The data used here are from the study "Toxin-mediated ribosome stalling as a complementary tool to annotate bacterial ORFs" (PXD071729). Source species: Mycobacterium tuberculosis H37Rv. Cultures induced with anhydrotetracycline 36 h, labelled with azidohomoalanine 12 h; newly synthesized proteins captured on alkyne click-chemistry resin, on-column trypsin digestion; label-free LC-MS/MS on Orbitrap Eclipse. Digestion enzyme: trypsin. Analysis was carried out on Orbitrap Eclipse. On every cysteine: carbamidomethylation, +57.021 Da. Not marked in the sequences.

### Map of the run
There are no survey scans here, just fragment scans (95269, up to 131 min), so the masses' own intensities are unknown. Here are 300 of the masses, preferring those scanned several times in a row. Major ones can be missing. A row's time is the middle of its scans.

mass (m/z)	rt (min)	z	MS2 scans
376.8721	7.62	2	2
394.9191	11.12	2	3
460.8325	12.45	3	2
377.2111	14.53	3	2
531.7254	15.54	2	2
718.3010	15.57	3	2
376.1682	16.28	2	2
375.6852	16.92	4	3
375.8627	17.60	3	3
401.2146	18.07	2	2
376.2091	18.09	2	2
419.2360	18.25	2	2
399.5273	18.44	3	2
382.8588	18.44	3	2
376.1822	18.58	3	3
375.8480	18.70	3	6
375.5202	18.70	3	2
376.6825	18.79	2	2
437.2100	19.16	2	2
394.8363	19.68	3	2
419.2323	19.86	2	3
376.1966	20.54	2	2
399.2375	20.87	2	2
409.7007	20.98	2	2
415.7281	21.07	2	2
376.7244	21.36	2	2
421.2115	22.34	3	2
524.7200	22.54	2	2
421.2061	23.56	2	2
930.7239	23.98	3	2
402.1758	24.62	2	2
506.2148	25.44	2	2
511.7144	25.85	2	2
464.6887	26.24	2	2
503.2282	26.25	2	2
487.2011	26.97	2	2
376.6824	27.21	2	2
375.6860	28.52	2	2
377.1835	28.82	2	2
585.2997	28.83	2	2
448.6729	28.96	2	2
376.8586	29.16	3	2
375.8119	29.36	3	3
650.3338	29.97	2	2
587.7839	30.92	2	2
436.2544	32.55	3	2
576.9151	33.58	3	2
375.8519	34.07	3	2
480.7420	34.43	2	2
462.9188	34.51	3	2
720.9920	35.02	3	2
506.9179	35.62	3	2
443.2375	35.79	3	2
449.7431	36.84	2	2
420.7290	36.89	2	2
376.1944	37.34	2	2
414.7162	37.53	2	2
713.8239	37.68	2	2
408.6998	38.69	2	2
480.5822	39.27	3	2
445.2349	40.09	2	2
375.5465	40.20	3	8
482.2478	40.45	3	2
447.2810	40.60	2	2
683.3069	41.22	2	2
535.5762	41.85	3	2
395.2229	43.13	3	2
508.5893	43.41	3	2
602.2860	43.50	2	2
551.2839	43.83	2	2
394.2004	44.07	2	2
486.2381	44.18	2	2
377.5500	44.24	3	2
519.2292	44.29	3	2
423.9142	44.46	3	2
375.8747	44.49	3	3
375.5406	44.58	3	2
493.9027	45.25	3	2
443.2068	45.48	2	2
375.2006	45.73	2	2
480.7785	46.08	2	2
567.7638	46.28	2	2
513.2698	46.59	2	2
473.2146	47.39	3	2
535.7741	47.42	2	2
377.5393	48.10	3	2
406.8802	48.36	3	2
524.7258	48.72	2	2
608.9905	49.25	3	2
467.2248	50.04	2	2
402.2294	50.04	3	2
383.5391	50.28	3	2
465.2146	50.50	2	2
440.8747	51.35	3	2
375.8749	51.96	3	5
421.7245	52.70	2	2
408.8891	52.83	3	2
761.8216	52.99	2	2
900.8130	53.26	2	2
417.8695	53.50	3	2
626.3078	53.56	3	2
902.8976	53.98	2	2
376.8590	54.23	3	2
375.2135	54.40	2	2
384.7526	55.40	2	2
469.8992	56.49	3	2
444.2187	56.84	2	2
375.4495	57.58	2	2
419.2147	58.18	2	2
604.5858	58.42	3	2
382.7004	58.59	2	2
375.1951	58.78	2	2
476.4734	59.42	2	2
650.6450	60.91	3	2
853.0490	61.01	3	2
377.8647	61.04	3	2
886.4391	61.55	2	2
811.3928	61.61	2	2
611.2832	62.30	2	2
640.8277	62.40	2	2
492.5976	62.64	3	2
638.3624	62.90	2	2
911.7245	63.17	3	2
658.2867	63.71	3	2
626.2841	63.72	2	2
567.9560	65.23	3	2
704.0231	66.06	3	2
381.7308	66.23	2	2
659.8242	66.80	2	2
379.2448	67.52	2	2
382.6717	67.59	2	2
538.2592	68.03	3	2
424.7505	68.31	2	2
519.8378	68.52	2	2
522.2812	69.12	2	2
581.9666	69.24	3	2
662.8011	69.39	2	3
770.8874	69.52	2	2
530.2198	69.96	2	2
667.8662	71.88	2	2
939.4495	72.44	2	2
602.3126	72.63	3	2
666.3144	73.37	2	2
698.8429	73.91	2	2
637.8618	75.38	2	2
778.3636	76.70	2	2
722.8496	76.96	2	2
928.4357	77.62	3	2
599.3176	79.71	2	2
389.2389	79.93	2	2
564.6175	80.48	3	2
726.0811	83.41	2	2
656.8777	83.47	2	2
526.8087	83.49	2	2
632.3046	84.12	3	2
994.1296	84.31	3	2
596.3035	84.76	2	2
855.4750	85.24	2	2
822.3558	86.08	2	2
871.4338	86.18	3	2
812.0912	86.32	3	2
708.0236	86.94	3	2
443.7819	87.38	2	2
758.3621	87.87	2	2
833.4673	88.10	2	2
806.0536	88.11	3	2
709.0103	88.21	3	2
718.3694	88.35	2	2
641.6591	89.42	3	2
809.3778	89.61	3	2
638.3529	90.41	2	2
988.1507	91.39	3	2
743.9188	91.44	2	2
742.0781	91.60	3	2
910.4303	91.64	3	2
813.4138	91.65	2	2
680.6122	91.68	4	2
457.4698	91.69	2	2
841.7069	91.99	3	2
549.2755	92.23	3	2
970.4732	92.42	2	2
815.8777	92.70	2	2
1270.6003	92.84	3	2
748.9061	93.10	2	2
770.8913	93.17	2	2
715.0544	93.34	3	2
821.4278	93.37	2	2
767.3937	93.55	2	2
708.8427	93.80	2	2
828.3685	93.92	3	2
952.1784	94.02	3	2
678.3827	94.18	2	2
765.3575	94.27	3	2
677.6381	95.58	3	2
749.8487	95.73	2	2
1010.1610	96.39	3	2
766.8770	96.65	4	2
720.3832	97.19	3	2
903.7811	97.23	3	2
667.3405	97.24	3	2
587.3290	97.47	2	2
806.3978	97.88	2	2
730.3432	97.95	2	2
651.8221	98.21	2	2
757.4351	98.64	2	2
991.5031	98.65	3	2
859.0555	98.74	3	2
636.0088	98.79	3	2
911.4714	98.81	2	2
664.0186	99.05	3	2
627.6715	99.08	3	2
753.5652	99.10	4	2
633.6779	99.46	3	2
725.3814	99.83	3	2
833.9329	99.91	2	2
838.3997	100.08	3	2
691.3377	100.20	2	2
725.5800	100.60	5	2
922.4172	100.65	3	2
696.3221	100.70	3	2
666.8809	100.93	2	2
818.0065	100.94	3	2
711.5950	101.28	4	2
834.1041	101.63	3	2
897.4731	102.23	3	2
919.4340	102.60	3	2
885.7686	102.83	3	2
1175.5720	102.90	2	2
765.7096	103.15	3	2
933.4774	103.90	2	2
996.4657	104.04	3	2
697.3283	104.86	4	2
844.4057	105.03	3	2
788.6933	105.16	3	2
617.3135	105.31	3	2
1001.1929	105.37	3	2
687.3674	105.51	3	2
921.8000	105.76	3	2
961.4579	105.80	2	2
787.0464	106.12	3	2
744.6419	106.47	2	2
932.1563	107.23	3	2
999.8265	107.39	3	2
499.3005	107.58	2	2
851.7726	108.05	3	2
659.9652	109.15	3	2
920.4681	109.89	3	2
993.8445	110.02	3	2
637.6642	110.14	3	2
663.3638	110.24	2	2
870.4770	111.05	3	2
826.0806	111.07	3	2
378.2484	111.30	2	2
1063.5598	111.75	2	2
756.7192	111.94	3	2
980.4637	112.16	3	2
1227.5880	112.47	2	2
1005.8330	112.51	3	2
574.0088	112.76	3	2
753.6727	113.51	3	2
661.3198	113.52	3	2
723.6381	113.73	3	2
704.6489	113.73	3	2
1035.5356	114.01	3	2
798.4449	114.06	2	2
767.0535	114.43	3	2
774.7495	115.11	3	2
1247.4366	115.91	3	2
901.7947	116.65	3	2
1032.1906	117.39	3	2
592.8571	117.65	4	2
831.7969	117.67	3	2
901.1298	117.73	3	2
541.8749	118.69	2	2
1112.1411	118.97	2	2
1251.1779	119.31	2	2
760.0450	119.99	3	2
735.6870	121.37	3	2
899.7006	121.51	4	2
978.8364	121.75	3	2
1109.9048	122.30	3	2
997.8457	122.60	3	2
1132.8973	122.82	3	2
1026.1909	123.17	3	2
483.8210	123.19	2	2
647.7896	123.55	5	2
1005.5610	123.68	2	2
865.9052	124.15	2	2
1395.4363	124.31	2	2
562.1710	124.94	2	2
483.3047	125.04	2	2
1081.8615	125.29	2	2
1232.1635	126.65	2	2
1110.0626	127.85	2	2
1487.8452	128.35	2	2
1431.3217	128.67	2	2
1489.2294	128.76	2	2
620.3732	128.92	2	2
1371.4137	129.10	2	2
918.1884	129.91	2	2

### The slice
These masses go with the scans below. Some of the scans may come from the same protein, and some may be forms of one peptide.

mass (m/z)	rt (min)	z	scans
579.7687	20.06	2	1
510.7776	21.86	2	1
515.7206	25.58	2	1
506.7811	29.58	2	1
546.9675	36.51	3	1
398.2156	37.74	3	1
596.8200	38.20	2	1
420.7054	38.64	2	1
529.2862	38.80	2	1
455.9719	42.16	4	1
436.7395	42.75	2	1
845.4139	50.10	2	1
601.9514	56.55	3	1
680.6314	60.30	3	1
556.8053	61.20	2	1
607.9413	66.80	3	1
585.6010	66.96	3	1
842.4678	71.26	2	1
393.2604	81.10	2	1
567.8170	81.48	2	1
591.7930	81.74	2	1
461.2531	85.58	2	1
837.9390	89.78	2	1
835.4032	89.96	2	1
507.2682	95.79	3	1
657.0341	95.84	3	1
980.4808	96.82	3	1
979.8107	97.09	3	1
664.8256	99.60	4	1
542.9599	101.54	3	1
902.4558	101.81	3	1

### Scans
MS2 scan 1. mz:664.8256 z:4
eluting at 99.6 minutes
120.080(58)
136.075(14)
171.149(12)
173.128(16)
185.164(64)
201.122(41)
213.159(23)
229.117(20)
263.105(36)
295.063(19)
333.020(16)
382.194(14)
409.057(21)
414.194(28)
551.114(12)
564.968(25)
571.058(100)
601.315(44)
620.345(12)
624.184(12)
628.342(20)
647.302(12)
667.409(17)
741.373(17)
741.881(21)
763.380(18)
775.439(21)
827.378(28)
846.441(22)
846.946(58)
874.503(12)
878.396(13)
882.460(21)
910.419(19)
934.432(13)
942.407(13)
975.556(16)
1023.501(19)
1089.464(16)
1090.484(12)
Candidates:
* IVTVDLHTDQIQGFFDGPVDHM(+15.99)R (about even)
Marked peaks: imm F = 120.080, a2+ = 185.164, b2+ = 213.159, y7-CH4SO++ = 382.194, y7++ = 414.194, y7-CH4SO+ = 763.380, y7+ = 827.378, y8+ = 942.407, y9+ = 1089.464

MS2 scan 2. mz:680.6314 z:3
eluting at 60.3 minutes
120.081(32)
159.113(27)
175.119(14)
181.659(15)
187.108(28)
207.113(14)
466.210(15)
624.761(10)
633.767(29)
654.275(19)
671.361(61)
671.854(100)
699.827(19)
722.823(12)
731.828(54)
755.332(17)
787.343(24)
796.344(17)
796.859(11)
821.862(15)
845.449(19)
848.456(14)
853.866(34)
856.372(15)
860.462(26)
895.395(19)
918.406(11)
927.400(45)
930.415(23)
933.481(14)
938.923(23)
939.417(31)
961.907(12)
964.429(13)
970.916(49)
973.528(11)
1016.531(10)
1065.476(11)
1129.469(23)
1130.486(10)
Candidates:
* VSFDEPVHTGDTTGMGSM(+15.99)R (highly likely)
* VSFDEPVHTGDTTGM(+15.99)GSMR (less likely)
The site of the modification is ambiguous.
Marked peaks, assuming the first: imm F = 120.081, a2+ = 159.113, y1+ = 175.119, b2+ = 187.108, y4+ = 466.210, y12-H2O++ = 624.761, y12++ = 633.767, y6+ = 654.275, y14-CH4SO++ = 699.827, y14-H2O++ = 722.823, y14++ = 731.828, y15-H2O++ = 787.343, y15++ = 796.344, y16-CH4SO++ = 821.862, y16++ = 853.866, y8+ = 856.372, y17-CH4SO++ = 895.395, y17++ = 927.400, y18-CH4SO++ = 938.923, y18-CH4SO++ isotope = 939.417, y18-H2O++ = 961.907, y18++ = 970.916, y11-CH4SO+ = 1065.476, y11+ = 1129.469

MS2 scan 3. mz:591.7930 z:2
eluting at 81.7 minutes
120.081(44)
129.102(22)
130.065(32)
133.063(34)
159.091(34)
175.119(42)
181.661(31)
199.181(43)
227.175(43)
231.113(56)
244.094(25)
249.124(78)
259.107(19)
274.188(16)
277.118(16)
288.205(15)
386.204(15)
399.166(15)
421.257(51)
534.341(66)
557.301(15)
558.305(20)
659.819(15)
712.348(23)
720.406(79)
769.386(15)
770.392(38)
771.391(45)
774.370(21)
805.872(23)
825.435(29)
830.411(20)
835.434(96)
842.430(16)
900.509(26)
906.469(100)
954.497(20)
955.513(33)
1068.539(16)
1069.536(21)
Candidates:
* EFAN(+0.98)GEIFVR (almost certain)
Marked peaks: imm F = 120.081, y1+ = 175.119, int. AN(+0.98)G = 244.094, a2+ = 249.124, b2-H2O+ = 259.107, y2+ = 274.188, b2+ = 277.118, y3+ = 421.257, y4+ = 534.341, y6+ = 720.406, y7+ = 835.434, y8+ = 906.469

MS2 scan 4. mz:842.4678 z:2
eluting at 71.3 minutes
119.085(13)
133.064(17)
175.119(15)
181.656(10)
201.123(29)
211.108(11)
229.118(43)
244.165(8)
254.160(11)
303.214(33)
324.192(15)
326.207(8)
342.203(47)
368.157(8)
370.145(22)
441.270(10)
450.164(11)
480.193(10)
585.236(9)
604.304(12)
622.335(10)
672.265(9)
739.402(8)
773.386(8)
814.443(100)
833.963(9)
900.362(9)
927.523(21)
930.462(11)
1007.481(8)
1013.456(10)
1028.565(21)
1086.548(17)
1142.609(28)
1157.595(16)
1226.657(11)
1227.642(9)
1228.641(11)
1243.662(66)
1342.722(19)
Candidates:
* EVIVTNTLPIGEDKR (almost certain)
Marked peaks: y1+ = 175.119, a2+ = 201.123, b2-H2O+ = 211.108, b2+ = 229.118, y2+ = 303.214, b3-H2O+ = 324.192, b3+ = 342.203, b4+ = 441.270, y5+ = 604.304, y11++ = 622.335, b7-H2O+ = 739.402, y7+ = 814.443, parent-NH3++ = 833.963, y8+ = 927.523, y9+ = 1028.565, y10+ = 1142.609, y11+ = 1243.662, y12+ = 1342.722

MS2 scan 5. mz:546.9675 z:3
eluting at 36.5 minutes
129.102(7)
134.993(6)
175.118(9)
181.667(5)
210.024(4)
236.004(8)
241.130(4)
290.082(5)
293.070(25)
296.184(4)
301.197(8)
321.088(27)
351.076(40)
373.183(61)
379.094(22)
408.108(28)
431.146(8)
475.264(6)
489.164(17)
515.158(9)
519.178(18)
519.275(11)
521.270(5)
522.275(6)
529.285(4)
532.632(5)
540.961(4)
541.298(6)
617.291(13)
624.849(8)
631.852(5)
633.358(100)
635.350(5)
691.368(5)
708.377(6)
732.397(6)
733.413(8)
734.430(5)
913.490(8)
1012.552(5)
Candidates:
* TRDPRVPNQVVSNR at M+1 (highly likely)
Marked peaks: y1+ = 175.118, b2-NH3+ = 241.130, b3+ = 373.183, y4+ = 475.264, parent-NH3+++ = 540.961, parent-NH3+++ isotope = 541.298, y11-NH3++ = 624.849, b11++ = 631.852, y11++ = 633.358, b6-NH3+ = 708.377, b13++ = 732.397, y8+ = 913.490, y9+ = 1012.552

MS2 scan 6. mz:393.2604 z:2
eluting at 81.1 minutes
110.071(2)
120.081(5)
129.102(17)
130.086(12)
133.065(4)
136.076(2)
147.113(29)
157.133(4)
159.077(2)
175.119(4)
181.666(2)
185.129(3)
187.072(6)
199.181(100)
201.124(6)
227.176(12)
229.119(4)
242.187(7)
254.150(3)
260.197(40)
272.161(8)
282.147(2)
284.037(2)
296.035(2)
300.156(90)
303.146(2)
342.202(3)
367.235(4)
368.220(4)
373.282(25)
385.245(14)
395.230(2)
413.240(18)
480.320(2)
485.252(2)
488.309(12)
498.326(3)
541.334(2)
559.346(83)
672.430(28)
Candidates:
* LIADLLK (about even)
* LLADLLK (about even)
Leucine and isoleucine cannot be told apart here.
Marked peaks, assuming the first: y1-H2O+ = 129.102, y1-NH3+ = 130.086, y1+ = 147.113, int. IA-CO = 157.133, int. AD-CO = 159.077, int. IA = 185.129, int. AD = 187.072, a2+ = 199.181, int. DL-CO = 201.124, b2+ = 227.176, int. DL = 229.119, y2-H2O+ = 242.187, y2+ = 260.197, int. IAD = 300.156, int. DLL = 342.202, y3+ = 373.282, a4+ = 385.245, b4-H2O+ = 395.230, b4+ = 413.240, y4+ = 488.309, y5-H2O+ = 541.334, y5+ = 559.346, y6+ = 672.430

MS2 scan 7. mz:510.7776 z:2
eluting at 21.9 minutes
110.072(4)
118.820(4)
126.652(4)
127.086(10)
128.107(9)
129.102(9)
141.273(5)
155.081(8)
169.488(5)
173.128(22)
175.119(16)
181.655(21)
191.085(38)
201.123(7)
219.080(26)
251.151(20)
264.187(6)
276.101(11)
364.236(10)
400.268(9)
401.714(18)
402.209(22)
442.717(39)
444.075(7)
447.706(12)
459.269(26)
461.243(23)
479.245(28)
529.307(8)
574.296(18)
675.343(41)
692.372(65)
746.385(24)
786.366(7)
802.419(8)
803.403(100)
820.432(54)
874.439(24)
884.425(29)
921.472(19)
Candidates:
* VTQYERPK (almost certain)
Marked peaks: y1-H2O+ = 129.102, a2+ = 173.128, b2+ = 201.123, y3+ = 400.268, y6-H2O++ = 401.714, y6-NH3++ = 402.209, y7++ = 461.243, y4+ = 529.307, y5-NH3+ = 675.343, y5+ = 692.372, y6-H2O+ = 802.419, y6-NH3+ = 803.403, y6+ = 820.432, b7+ = 874.439, y7+ = 921.472

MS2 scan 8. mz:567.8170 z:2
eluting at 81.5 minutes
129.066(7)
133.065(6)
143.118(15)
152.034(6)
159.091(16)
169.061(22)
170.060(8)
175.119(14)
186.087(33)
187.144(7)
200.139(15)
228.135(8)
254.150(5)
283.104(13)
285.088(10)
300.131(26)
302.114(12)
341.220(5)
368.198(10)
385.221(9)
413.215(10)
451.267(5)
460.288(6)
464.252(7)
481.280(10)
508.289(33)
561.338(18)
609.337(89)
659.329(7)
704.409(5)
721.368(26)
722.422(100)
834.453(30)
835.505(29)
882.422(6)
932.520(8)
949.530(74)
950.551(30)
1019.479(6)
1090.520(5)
Candidates:
* GQNLLTGYIR (almost certain)
Marked peaks: b2-NH3+ = 169.061, y1+ = 175.119, b2+ = 186.087, int. NL-CO = 200.139, int. NL = 228.135, b3-NH3+ = 283.104, b3+ = 300.131, int. NLL = 341.220, a4+ = 385.221, b4+ = 413.215, y3+ = 451.267, y4+ = 508.289, y5+ = 609.337, y6-H2O+ = 704.409, y6+ = 722.422, y7+ = 835.505, y8-NH3+ = 932.520
Probable co-eluting peptide: WDLCTATLR, 2+, precursor 568.28. Ions: b2+ = 302.114, y4+ = 460.288, y5+ = 561.338, y6+ = 721.368, y7+ = 834.453

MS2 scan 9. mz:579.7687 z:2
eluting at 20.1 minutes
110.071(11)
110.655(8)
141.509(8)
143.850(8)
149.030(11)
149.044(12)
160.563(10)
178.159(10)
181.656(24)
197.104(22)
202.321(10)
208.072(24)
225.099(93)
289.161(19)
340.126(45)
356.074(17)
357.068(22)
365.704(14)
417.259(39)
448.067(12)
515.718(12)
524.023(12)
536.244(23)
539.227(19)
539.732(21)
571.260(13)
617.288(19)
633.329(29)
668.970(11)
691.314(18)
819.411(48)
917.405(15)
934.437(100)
Candidates:
* SHDWTDNRK (almost certain)
Marked peaks: imm H = 110.071, a2+ = 197.104, b2+ = 225.099, b3+ = 340.126, y3+ = 417.259, y8++ = 536.244, parent-NH3++ = 571.260, y5+ = 633.329, y6+ = 819.411, y7-NH3+ = 917.405, y7+ = 934.437

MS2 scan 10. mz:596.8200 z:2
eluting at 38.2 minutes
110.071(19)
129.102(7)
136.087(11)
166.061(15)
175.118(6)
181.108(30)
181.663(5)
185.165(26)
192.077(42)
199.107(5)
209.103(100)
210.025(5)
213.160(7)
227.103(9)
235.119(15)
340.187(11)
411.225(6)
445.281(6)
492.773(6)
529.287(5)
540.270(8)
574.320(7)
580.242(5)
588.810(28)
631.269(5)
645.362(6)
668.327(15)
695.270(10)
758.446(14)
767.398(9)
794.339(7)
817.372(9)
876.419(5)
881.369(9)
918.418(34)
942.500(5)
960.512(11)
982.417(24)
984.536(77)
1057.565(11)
Candidates:
* AHPELAEQVAK (almost certain)
Marked peaks: imm H = 110.071, y1-H2O+ = 129.102, a2+ = 181.108, int. PE-CO = 199.107, b2+ = 209.103, int. PE = 227.103, int. HP = 235.119, int. PEL = 340.187, int. PELA = 411.225, y4+ = 445.281, y9++ = 492.773, int. PELAE = 540.270, y5+ = 574.320, y6+ = 645.362, int. PELAEQ = 668.327, y7+ = 758.446, b8+ = 876.419, y9+ = 984.536

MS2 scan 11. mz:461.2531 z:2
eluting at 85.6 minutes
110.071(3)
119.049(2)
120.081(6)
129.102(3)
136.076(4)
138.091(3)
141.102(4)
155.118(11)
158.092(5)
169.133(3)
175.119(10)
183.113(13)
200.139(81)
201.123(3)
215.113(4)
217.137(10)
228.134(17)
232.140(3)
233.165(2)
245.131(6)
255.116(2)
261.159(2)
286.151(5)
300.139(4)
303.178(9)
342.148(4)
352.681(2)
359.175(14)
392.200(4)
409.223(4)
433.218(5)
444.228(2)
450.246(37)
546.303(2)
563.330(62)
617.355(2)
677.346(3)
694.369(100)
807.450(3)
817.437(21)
Candidates:
* NLMLFAGR (almost certain)
Marked peaks: imm F = 120.081, y1-NH3+ = 158.092, y1+ = 175.119, a2+ = 200.139, y2-NH3+ = 215.113, int. LM-CO = 217.137, b2+ = 228.134, y2+ = 232.140, int. LF-CO = 233.165, int. LM = 245.131, int. LF = 261.159, y3-NH3+ = 286.151, y3+ = 303.178, b3-NH3+ = 342.148, b3+ = 359.175, int. MLF = 392.200, y4-NH3+ = 433.218, y4+ = 450.246, y5-NH3+ = 546.303, y5+ = 563.330, y6-NH3+ = 677.346, y6+ = 694.369, y7+ = 807.450

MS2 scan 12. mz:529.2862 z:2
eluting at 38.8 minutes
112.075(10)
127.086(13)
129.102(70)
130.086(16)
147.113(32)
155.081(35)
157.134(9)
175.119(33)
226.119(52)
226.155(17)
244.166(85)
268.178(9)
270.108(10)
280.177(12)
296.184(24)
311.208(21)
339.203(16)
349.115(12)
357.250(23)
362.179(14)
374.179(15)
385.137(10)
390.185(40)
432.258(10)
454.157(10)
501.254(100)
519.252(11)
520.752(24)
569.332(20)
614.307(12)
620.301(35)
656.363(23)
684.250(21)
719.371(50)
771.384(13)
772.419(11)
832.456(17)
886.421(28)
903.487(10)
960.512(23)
Candidates:
* PGAIVTSAADR (almost certain)
Marked peaks: a2+ = 127.086, b2+ = 155.081, y1+ = 175.119, b3+ = 226.119, a4+ = 311.208, b4+ = 339.203, y5+ = 519.252, y6+ = 620.301, y7+ = 719.371, y8+ = 832.456, y9+ = 903.487, y10+ = 960.512

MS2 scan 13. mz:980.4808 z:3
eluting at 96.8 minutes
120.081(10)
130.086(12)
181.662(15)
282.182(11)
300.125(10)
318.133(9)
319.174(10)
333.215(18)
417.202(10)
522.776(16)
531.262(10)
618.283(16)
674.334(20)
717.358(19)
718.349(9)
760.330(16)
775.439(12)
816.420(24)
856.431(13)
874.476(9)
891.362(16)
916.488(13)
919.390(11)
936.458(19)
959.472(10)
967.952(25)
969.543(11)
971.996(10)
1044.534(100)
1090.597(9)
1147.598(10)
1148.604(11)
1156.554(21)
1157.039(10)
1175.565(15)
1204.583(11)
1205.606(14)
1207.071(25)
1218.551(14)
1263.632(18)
Candidates:
* GQNLLTGYIRDNYPDGNMVVVSPDSGR at M+2 (less likely)
* GQNLLTGYIRDN(+0.98)YPDGNMVVVSPDSGR at M+1 (less likely)
* GQNLLTGYIRDNYPDGN(+0.98)MVVVSPDSGR at M+1 (less likely)
The extra dalton could be deamidation or an isotope peak.
Marked peaks, assuming the first: b3+ = 300.125, y3+ = 319.174, y5+ = 531.262, y6+ = 618.283, y7+ = 717.358, y8+ = 816.420

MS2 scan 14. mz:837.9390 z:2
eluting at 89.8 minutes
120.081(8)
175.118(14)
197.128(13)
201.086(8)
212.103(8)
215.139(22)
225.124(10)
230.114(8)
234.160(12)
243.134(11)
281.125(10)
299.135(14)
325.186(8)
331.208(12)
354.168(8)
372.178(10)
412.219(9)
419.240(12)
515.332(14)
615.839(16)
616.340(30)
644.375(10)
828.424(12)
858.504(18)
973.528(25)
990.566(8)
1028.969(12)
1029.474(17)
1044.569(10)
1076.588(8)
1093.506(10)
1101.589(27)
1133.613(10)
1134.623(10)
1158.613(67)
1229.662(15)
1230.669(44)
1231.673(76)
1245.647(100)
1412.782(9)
Candidates:
* AASSLSGGADTLEALGVR (almost certain)
Marked peaks: y1+ = 175.118, int. TL-H2O = 197.128, int. EA = 201.086, b3-H2O+ = 212.103, int. TL = 215.139, int. LE-H2O = 225.124, b3+ = 230.114, int. LE = 243.134, b4-H2O+ = 299.135, y3+ = 331.208, b5-H2O+ = 412.219, y5+ = 515.332, y6+ = 644.375, y8+ = 858.504, y9+ = 973.528, y10+ = 1044.569, y11+ = 1101.589, y12+ = 1158.613, y13+ = 1245.647

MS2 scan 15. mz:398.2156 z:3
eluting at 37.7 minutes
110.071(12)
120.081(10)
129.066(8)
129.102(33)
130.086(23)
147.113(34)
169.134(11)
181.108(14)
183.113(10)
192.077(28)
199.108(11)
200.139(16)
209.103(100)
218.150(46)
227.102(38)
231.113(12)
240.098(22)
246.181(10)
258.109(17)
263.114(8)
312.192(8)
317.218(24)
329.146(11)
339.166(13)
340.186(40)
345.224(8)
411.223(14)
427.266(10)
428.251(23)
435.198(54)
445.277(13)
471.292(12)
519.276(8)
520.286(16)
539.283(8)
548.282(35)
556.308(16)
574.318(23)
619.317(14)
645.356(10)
The same neutral mass as scan 10, in a different charge state and at about the same time. Recurring here: that scan's b2+, y4+, y5+ and y6+.
Candidates:
* AHPELAEQVAK (almost certain)
Marked peaks: imm H = 110.071, y1-H2O+ = 129.102, y1-NH3+ = 130.086, y1+ = 147.113, a2+ = 181.108, int. PE-CO = 199.108, y2-H2O+ = 200.139, b2+ = 209.103, y2+ = 218.150, int. PE = 227.102, int. EQ-H2O = 240.098, int. EQ = 258.109, y3+ = 317.218, int. AEQ = 329.146, int. PEL = 340.186, int. PELA = 411.223, y4-H2O+ = 427.266, y4-NH3+ = 428.251, b4+ = 435.198, y4+ = 445.277, a5+ = 520.286, b5+ = 548.282, y5-H2O+ = 556.308, y5+ = 574.318, b6+ = 619.317, y6+ = 645.356

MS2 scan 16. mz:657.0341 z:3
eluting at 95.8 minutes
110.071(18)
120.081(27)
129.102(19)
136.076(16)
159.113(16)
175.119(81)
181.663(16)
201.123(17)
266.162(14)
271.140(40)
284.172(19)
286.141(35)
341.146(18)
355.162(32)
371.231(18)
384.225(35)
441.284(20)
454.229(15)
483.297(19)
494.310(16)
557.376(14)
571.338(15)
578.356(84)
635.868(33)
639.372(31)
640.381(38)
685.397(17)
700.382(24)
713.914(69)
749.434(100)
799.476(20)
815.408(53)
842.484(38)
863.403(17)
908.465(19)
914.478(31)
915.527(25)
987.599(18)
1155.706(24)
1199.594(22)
Candidates:
* GDISVAGVDPAHLQLVLHK (highly likely)
Marked peaks: imm H = 110.071, y1-H2O+ = 129.102, int. IS = 201.123, y2-H2O+ = 266.162, y2+ = 284.172, b3+ = 286.141, b4-H2O+ = 355.162, int. ISVA = 371.231, b5-H2O+ = 454.229, y8++ = 494.310, y10++ = 578.356, y11++ = 635.868, y12++ = 685.397, y13++ = 713.914, y14++ = 749.434, y16++ = 842.484, y10+ = 1155.706

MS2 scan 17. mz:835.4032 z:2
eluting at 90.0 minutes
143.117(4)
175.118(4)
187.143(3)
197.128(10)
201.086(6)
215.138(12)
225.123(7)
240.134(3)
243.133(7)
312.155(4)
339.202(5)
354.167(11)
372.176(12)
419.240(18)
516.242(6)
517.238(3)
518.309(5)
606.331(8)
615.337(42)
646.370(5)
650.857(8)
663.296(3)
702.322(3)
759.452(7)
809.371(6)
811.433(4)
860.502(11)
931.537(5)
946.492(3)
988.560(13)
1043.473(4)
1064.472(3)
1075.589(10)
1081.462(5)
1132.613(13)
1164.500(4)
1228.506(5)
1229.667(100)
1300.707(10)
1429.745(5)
Candidates: unknown

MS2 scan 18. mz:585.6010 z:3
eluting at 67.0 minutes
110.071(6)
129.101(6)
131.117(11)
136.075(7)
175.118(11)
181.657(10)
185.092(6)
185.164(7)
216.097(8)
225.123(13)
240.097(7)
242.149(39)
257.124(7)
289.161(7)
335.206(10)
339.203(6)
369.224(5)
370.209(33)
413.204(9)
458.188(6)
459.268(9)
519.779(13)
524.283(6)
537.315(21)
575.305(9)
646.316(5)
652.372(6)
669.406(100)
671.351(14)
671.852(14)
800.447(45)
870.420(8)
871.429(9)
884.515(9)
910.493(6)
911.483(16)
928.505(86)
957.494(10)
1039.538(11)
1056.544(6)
Candidates: not identified
Part of the spectrum fits: IQQMPLGINR, 2+, precursor 585.33. Ions: y1+ = 175.118, b2+ = 242.149, y2+ = 289.161, b3+ = 370.209, y4+ = 459.268, y6+ = 669.406, y7+ = 800.447, y8+ = 928.505

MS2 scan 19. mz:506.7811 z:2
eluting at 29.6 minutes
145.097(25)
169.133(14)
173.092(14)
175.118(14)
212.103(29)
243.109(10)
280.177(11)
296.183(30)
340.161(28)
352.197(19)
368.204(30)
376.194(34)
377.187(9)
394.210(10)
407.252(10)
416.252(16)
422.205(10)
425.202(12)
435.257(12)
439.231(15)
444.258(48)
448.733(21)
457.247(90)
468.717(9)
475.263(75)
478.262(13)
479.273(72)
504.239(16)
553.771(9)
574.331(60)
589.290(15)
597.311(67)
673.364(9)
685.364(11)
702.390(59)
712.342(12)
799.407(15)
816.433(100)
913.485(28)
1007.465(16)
Candidates:
* VPNQVVSNR (almost certain)
Marked peaks: a2+ = 169.133, y1+ = 175.118, int. PN = 212.103, int. NQ = 243.109, int. PNQ = 340.161, y3+ = 376.194, b4-NH3+ = 422.205, b4+ = 439.231, y8-NH3++ = 448.733, y8++ = 457.247, y4+ = 475.263, y5+ = 574.331, y6-NH3+ = 685.364, y6+ = 702.390, y7-NH3+ = 799.407, y7+ = 816.433, y8+ = 913.485

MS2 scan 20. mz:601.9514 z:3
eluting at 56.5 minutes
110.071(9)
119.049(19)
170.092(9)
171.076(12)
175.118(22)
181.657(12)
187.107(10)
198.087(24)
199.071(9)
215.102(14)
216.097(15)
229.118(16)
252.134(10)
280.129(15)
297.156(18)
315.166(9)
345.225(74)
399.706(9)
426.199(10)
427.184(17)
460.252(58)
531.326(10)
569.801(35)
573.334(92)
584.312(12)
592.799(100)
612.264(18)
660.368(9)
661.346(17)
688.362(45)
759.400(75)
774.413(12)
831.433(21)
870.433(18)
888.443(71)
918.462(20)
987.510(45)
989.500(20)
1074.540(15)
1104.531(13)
Candidates:
* (-17.03)-QLGAHCNIEHGCVVAR (highly likely)
Marked peaks: imm H = 110.071, y1+ = 175.118, y3+ = 345.225, y7++ = 399.706, y6+ = 661.346

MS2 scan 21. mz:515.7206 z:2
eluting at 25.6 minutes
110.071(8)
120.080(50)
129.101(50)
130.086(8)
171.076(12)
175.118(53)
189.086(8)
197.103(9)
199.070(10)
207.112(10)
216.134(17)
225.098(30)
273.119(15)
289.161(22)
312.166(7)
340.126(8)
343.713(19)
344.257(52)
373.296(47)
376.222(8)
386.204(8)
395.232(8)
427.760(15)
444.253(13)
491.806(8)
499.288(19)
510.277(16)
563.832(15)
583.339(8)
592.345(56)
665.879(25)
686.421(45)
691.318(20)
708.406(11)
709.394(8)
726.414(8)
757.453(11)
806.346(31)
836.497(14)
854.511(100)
Against scan 9, this peptide measures about 128.10 Da lighter. The peaks in common include that scan's b2+ and b3+. Shifted by that mass: that scan's y3+ to 289.161 (y2+ here), y6+ to 691.318 (y5+ here), y7+ to 806.346 (y6+ here).
Candidates:
* SHDWTDNR (almost certain)
Marked peaks: imm H = 110.071, y1+ = 175.118, a2+ = 197.103, b2+ = 225.098, y2+ = 289.161, b3+ = 340.126, y5+ = 691.318, y6+ = 806.346

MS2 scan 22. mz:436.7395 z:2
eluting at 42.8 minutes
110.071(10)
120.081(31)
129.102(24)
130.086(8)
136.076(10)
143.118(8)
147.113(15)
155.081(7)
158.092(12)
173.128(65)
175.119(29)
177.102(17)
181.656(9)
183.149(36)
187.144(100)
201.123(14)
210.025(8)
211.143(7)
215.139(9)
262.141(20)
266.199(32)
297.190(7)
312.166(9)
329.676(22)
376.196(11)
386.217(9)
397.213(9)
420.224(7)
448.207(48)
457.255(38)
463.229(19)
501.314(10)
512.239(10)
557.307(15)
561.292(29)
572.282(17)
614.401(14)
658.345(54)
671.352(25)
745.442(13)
Candidates:
* TLPIGEDK (almost certain)
Marked peaks: y1-H2O+ = 129.102, y1-NH3+ = 130.086, y1+ = 147.113, a2+ = 187.144, b2+ = 215.139, y2+ = 262.141, y6++ = 329.676, y7++ = 386.217, int. PIGE = 397.213, y4+ = 448.207, int. PIGED = 512.239, y5+ = 561.292, y6+ = 658.345

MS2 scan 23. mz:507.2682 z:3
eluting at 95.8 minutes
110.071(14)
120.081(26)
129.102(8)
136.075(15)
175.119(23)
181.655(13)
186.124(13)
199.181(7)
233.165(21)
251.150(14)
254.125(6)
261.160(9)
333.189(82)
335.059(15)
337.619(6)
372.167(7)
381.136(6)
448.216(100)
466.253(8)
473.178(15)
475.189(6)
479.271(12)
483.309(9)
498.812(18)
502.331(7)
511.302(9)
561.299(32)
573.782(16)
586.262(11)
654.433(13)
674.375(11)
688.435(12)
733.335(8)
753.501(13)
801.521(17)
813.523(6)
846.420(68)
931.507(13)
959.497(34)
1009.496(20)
Candidates:
* LFLHYGDLIDGTR (almost certain)
Marked peaks: imm H = 110.071, imm F = 120.081, imm Y = 136.075, y1+ = 175.119, a2+ = 233.165, int. LH = 251.150, b2+ = 261.160, y3+ = 333.189, y4+ = 448.216, int. HYGD = 473.178, a4+ = 483.309, b4+ = 511.302, y5+ = 561.299, y10++ = 573.782, b5+ = 674.375, b7+ = 846.420, a8+ = 931.507, b8+ = 959.497, y9+ = 1009.496

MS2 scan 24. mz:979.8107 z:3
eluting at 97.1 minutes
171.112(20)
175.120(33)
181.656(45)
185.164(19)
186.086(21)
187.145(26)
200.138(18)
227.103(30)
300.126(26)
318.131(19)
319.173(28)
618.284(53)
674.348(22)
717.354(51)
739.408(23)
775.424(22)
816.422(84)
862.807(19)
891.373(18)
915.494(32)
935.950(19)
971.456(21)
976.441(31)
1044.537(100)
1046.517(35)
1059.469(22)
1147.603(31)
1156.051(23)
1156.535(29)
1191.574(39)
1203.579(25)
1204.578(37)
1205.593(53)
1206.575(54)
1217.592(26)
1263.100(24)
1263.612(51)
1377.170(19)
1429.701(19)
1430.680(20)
Compared with scan 8, this peptide measures about 1802.79 Da heavier. The peaks in common include that scan's b2+, b3+ and y1+.
Candidates:
* GQNLLTGYIRDNYPDGNMVVVSPDSGR (almost certain)
Marked peaks: y1+ = 175.120, b2+ = 186.086, b3+ = 300.126, y3+ = 319.173, y6+ = 618.284, y7+ = 717.354, y8+ = 816.422, y9+ = 915.494, y10+ = 1046.517, y21++ = 1156.051, y22++ = 1206.575, y12+ = 1217.592, y23++ = 1263.100, y23++ isotope = 1263.612, y14+ = 1429.701

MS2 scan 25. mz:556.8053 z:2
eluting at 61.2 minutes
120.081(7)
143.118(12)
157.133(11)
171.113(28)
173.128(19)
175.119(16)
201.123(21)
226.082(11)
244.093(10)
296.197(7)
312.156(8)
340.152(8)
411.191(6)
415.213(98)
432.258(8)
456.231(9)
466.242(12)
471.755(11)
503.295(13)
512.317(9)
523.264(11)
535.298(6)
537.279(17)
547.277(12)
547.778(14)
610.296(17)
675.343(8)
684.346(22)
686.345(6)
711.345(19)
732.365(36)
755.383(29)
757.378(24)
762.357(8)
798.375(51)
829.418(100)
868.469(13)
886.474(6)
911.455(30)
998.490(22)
Candidates:
* VALPGGDAIGSR (almost certain)
Marked peaks: a2+ = 143.118, b2+ = 171.113, y1+ = 175.119, int. GDA = 244.093, y9++ = 415.213, y4+ = 432.258, y10++ = 471.755, y5+ = 503.295, y7+ = 675.343, y8+ = 732.365, y9+ = 829.418

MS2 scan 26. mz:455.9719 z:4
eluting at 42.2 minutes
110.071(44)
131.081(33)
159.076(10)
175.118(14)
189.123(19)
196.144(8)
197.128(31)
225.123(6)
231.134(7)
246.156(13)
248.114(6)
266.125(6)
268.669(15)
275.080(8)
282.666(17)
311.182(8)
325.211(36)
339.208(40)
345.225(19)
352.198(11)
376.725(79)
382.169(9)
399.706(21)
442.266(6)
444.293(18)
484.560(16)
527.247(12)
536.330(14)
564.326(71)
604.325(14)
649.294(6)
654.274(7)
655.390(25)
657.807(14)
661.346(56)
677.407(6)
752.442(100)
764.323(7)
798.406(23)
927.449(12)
Against scan 20, the neutral mass is about 17.03 Da heavier. Shared peaks include that scan's y1+, y3+, y6+ and y7++.
Candidates:
* QLGAHCNIEHGCVVAR (almost certain)
Marked peaks: imm H = 110.071, y1+ = 175.118, b2-NH3+ = 225.123, y2+ = 246.156, int. GAH = 266.125, y3+ = 345.225, b4-H2O+ = 352.198, b7-H2O++ = 382.169, y7++ = 399.706, y4+ = 444.293, y12+++ = 484.560, y14+++ = 527.247, y5+ = 604.325, b6-H2O+ = 649.294, y11++ = 657.807, y6+ = 661.346, b7-NH3+ = 764.323, y7+ = 798.406, y8+ = 927.449

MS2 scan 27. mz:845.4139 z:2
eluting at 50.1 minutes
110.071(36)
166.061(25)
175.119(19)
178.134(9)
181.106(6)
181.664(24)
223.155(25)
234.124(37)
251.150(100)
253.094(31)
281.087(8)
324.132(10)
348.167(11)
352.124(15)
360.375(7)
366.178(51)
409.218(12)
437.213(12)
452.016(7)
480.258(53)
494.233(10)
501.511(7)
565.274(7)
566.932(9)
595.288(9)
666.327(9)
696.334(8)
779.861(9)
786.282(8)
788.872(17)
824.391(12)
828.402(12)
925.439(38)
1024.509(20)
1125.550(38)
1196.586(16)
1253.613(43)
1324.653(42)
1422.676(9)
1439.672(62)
Candidates:
* LHDAGATVTQTDASFR (almost certain)
Marked peaks: imm H = 110.071, y1+ = 175.119, a2+ = 223.155, b2+ = 251.150, int. HD = 253.094, int. HDA = 324.132, b3-H2O+ = 348.167, b3+ = 366.178, y3+ = 409.218, b4+ = 437.213, y4+ = 480.258, b5+ = 494.233, b6+ = 565.274, y5+ = 595.288, b7+ = 666.327, y6+ = 696.334, y15-H2O++ = 779.861, y15++ = 788.872, y7+ = 824.391, y8+ = 925.439, y9+ = 1024.509, y10+ = 1125.550, y11+ = 1196.586, y12+ = 1253.613, y13+ = 1324.653, y14+ = 1439.672

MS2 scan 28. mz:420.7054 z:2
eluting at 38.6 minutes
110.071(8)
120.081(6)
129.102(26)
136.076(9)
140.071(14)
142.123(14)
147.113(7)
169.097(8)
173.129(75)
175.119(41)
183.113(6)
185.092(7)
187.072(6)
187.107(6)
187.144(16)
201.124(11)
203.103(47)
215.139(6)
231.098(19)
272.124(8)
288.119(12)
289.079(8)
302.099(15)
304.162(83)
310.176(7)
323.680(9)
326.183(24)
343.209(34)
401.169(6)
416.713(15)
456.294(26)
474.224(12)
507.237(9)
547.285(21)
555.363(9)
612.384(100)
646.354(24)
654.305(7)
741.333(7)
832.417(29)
Candidates:
* VSFACTR (highly likely)
Marked peaks: imm F = 120.081, b2-H2O+ = 169.097, y1+ = 175.119, b2+ = 187.107, y4+ = 507.237, y5+ = 654.305, y6+ = 741.333

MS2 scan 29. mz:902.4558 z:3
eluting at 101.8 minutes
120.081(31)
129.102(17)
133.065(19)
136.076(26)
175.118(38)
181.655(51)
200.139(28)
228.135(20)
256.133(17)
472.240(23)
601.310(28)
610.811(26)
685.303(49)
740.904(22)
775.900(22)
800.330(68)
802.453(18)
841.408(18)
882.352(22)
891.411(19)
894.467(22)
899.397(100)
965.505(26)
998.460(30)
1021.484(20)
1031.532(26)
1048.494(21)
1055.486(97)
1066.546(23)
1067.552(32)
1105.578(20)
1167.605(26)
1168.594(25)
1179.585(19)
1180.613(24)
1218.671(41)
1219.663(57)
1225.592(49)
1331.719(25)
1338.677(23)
Candidates:
* SSVLVVHGDDGLDELTTTTTSTIWR at M+2 (highly likely)
Marked peaks: y1+ = 175.118, b3-H2O+ = 256.133, b9+ = 894.467, y8+ = 965.505, b20++ = 1021.484, b11-H2O+ = 1048.494, y9+ = 1066.546, y9+ isotope = 1067.552, y10+ = 1167.605, b12+ = 1179.585

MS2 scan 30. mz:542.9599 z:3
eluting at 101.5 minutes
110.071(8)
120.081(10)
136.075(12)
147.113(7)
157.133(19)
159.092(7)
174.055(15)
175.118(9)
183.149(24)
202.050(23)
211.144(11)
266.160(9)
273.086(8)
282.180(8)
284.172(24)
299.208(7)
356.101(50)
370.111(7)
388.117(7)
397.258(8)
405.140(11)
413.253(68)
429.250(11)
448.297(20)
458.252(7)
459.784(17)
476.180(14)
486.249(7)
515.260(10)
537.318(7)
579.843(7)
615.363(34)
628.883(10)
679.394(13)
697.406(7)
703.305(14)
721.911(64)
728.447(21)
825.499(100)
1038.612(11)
Candidates:
* W(+31.99)ADALGGVPLAFIHK (highly likely)
Marked peaks: imm H = 110.071, imm F = 120.081, y1+ = 147.113, imm W = 159.092, int. PL-CO = 183.149, int. PL = 211.144, y2-H2O+ = 266.160, int. PLA = 282.180, y2+ = 284.172, y3+ = 397.258, b3+ = 405.140, y7++ = 413.253, int. PLAF = 429.250, b4+ = 476.180, y5+ = 615.363, int. PLAFIH = 679.394, b7+ = 703.305, y6+ = 728.447, y7+ = 825.499, y10+ = 1038.612

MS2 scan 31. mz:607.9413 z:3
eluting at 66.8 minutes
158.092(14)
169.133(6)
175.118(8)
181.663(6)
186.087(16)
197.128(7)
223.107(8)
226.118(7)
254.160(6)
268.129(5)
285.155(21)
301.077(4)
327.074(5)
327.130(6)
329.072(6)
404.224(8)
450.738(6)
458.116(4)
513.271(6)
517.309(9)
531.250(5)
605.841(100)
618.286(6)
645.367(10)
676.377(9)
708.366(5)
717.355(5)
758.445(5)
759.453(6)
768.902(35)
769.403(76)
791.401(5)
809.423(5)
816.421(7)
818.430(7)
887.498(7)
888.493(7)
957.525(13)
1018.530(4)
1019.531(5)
Against scan 24, the neutral mass is about 1115.61 Da lighter. Shared peaks include that scan's y1+, y6+, y7+ and y8+.
Candidates:
* DNYPDGNMVVVSPDSGR (highly likely)
Marked peaks: y1-NH3+ = 158.092, y1+ = 175.118, y5+ = 531.250, y6+ = 618.286, y7+ = 717.355, y8+ = 816.421

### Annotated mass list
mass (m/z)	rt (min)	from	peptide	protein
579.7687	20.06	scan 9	SHDWTDNRK	prs
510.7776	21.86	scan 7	VTQYERPK	murA
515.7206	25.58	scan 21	SHDWTDNR	prs
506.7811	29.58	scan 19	VPNQVVSNR	prs
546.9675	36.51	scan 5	TRDPRVPNQVVSNR at M+1	prs
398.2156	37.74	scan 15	AHPELAEQVAK	prs
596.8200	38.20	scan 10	AHPELAEQVAK	prs
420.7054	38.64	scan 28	VSFACTR	DUF1707 domain-containing protein (I6Y1W7)
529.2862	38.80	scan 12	PGAIVTSAADR	DUF1707 domain-containing protein (I6Y1W7)
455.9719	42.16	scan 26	QLGAHCNIEHGCVVAR	murA
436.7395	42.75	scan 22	TLPIGEDK	prs
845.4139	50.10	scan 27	LHDAGATVTQTDASFR	murA
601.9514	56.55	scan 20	(-17.03)-QLGAHCNIEHGCVVAR	murA
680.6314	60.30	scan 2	VSFDEPVHTGDTTGMGSM(+15.99)R (site uncertain)	gmdA
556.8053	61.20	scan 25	VALPGGDAIGSR	murA
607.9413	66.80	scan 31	DNYPDGNMVVVSPDSGR	prs
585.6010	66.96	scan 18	unknown	-
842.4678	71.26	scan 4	EVIVTNTLPIGEDKR	prs
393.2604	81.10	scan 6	LIADLLK (I or L uncertain)	prs
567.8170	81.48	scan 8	GQNLLTGYIR	prs
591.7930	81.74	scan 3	EFAN(+0.98)GEIFVR	prs
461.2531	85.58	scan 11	NLMLFAGR	prs
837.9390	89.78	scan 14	AASSLSGGADTLEALGVR	trpD
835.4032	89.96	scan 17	unknown	-
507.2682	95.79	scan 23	LFLHYGDLIDGTR	gmdA
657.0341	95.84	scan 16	GDISVAGVDPAHLQLVLHK	murA
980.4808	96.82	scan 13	GQNLLTGYIRDNYPDGNMVVVSPDSGR at M+2 (only a guess)	prs, if the peptide is right
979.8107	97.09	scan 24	GQNLLTGYIRDNYPDGNMVVVSPDSGR	prs
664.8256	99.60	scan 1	IVTVDLHTDQIQGFFDGPVDHM(+15.99)R (uncertain)	prs, if the peptide is right
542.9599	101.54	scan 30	W(+31.99)ADALGGVPLAFIHK	prs
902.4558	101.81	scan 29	SSVLVVHGDDGLDELTTTTTSTIWR at M+2	trpD

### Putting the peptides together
- Scans 2 and 23: 2 peptides of GDP-mannose 4,6-dehydratase (gmdA, P71790). These scans cover residues 57-69 and 93-111 of its 340 residues.
- Scans 3, 4, 5, 6, 8, 9, 10, 11, 15, 19, 21, 22, 24, 30 and 31: 14 peptides of Ribose-phosphate pyrophosphokinase (prs, P9WKE3). These scans cover residues 2-29, 42-51, 119-125, 155-181, 188-216 and 278-292 of its 326 residues. Scans 1 and 13 may belong here too.
- Scans 7, 16, 20, 25, 26 and 27: 5 peptides of UDP-N-acetylglucosamine 1-carboxyvinyltransferase (murA, P9WJM1). These scans cover residues 111-122, 133-148 and 248-290 of its 418 residues.
- Scans 12 and 28: 2 peptides of DUF1707 domain-containing protein (Rv2862c, I6Y1W7). These scans cover residues 46-52 and 65-75 of its 194 residues.
- Scans 14 and 29: 2 peptides of Anthranilate phosphoribosyltransferase (trpD, P9WFX5). These scans cover residues 140-157 and 239-263 of its 370 residues.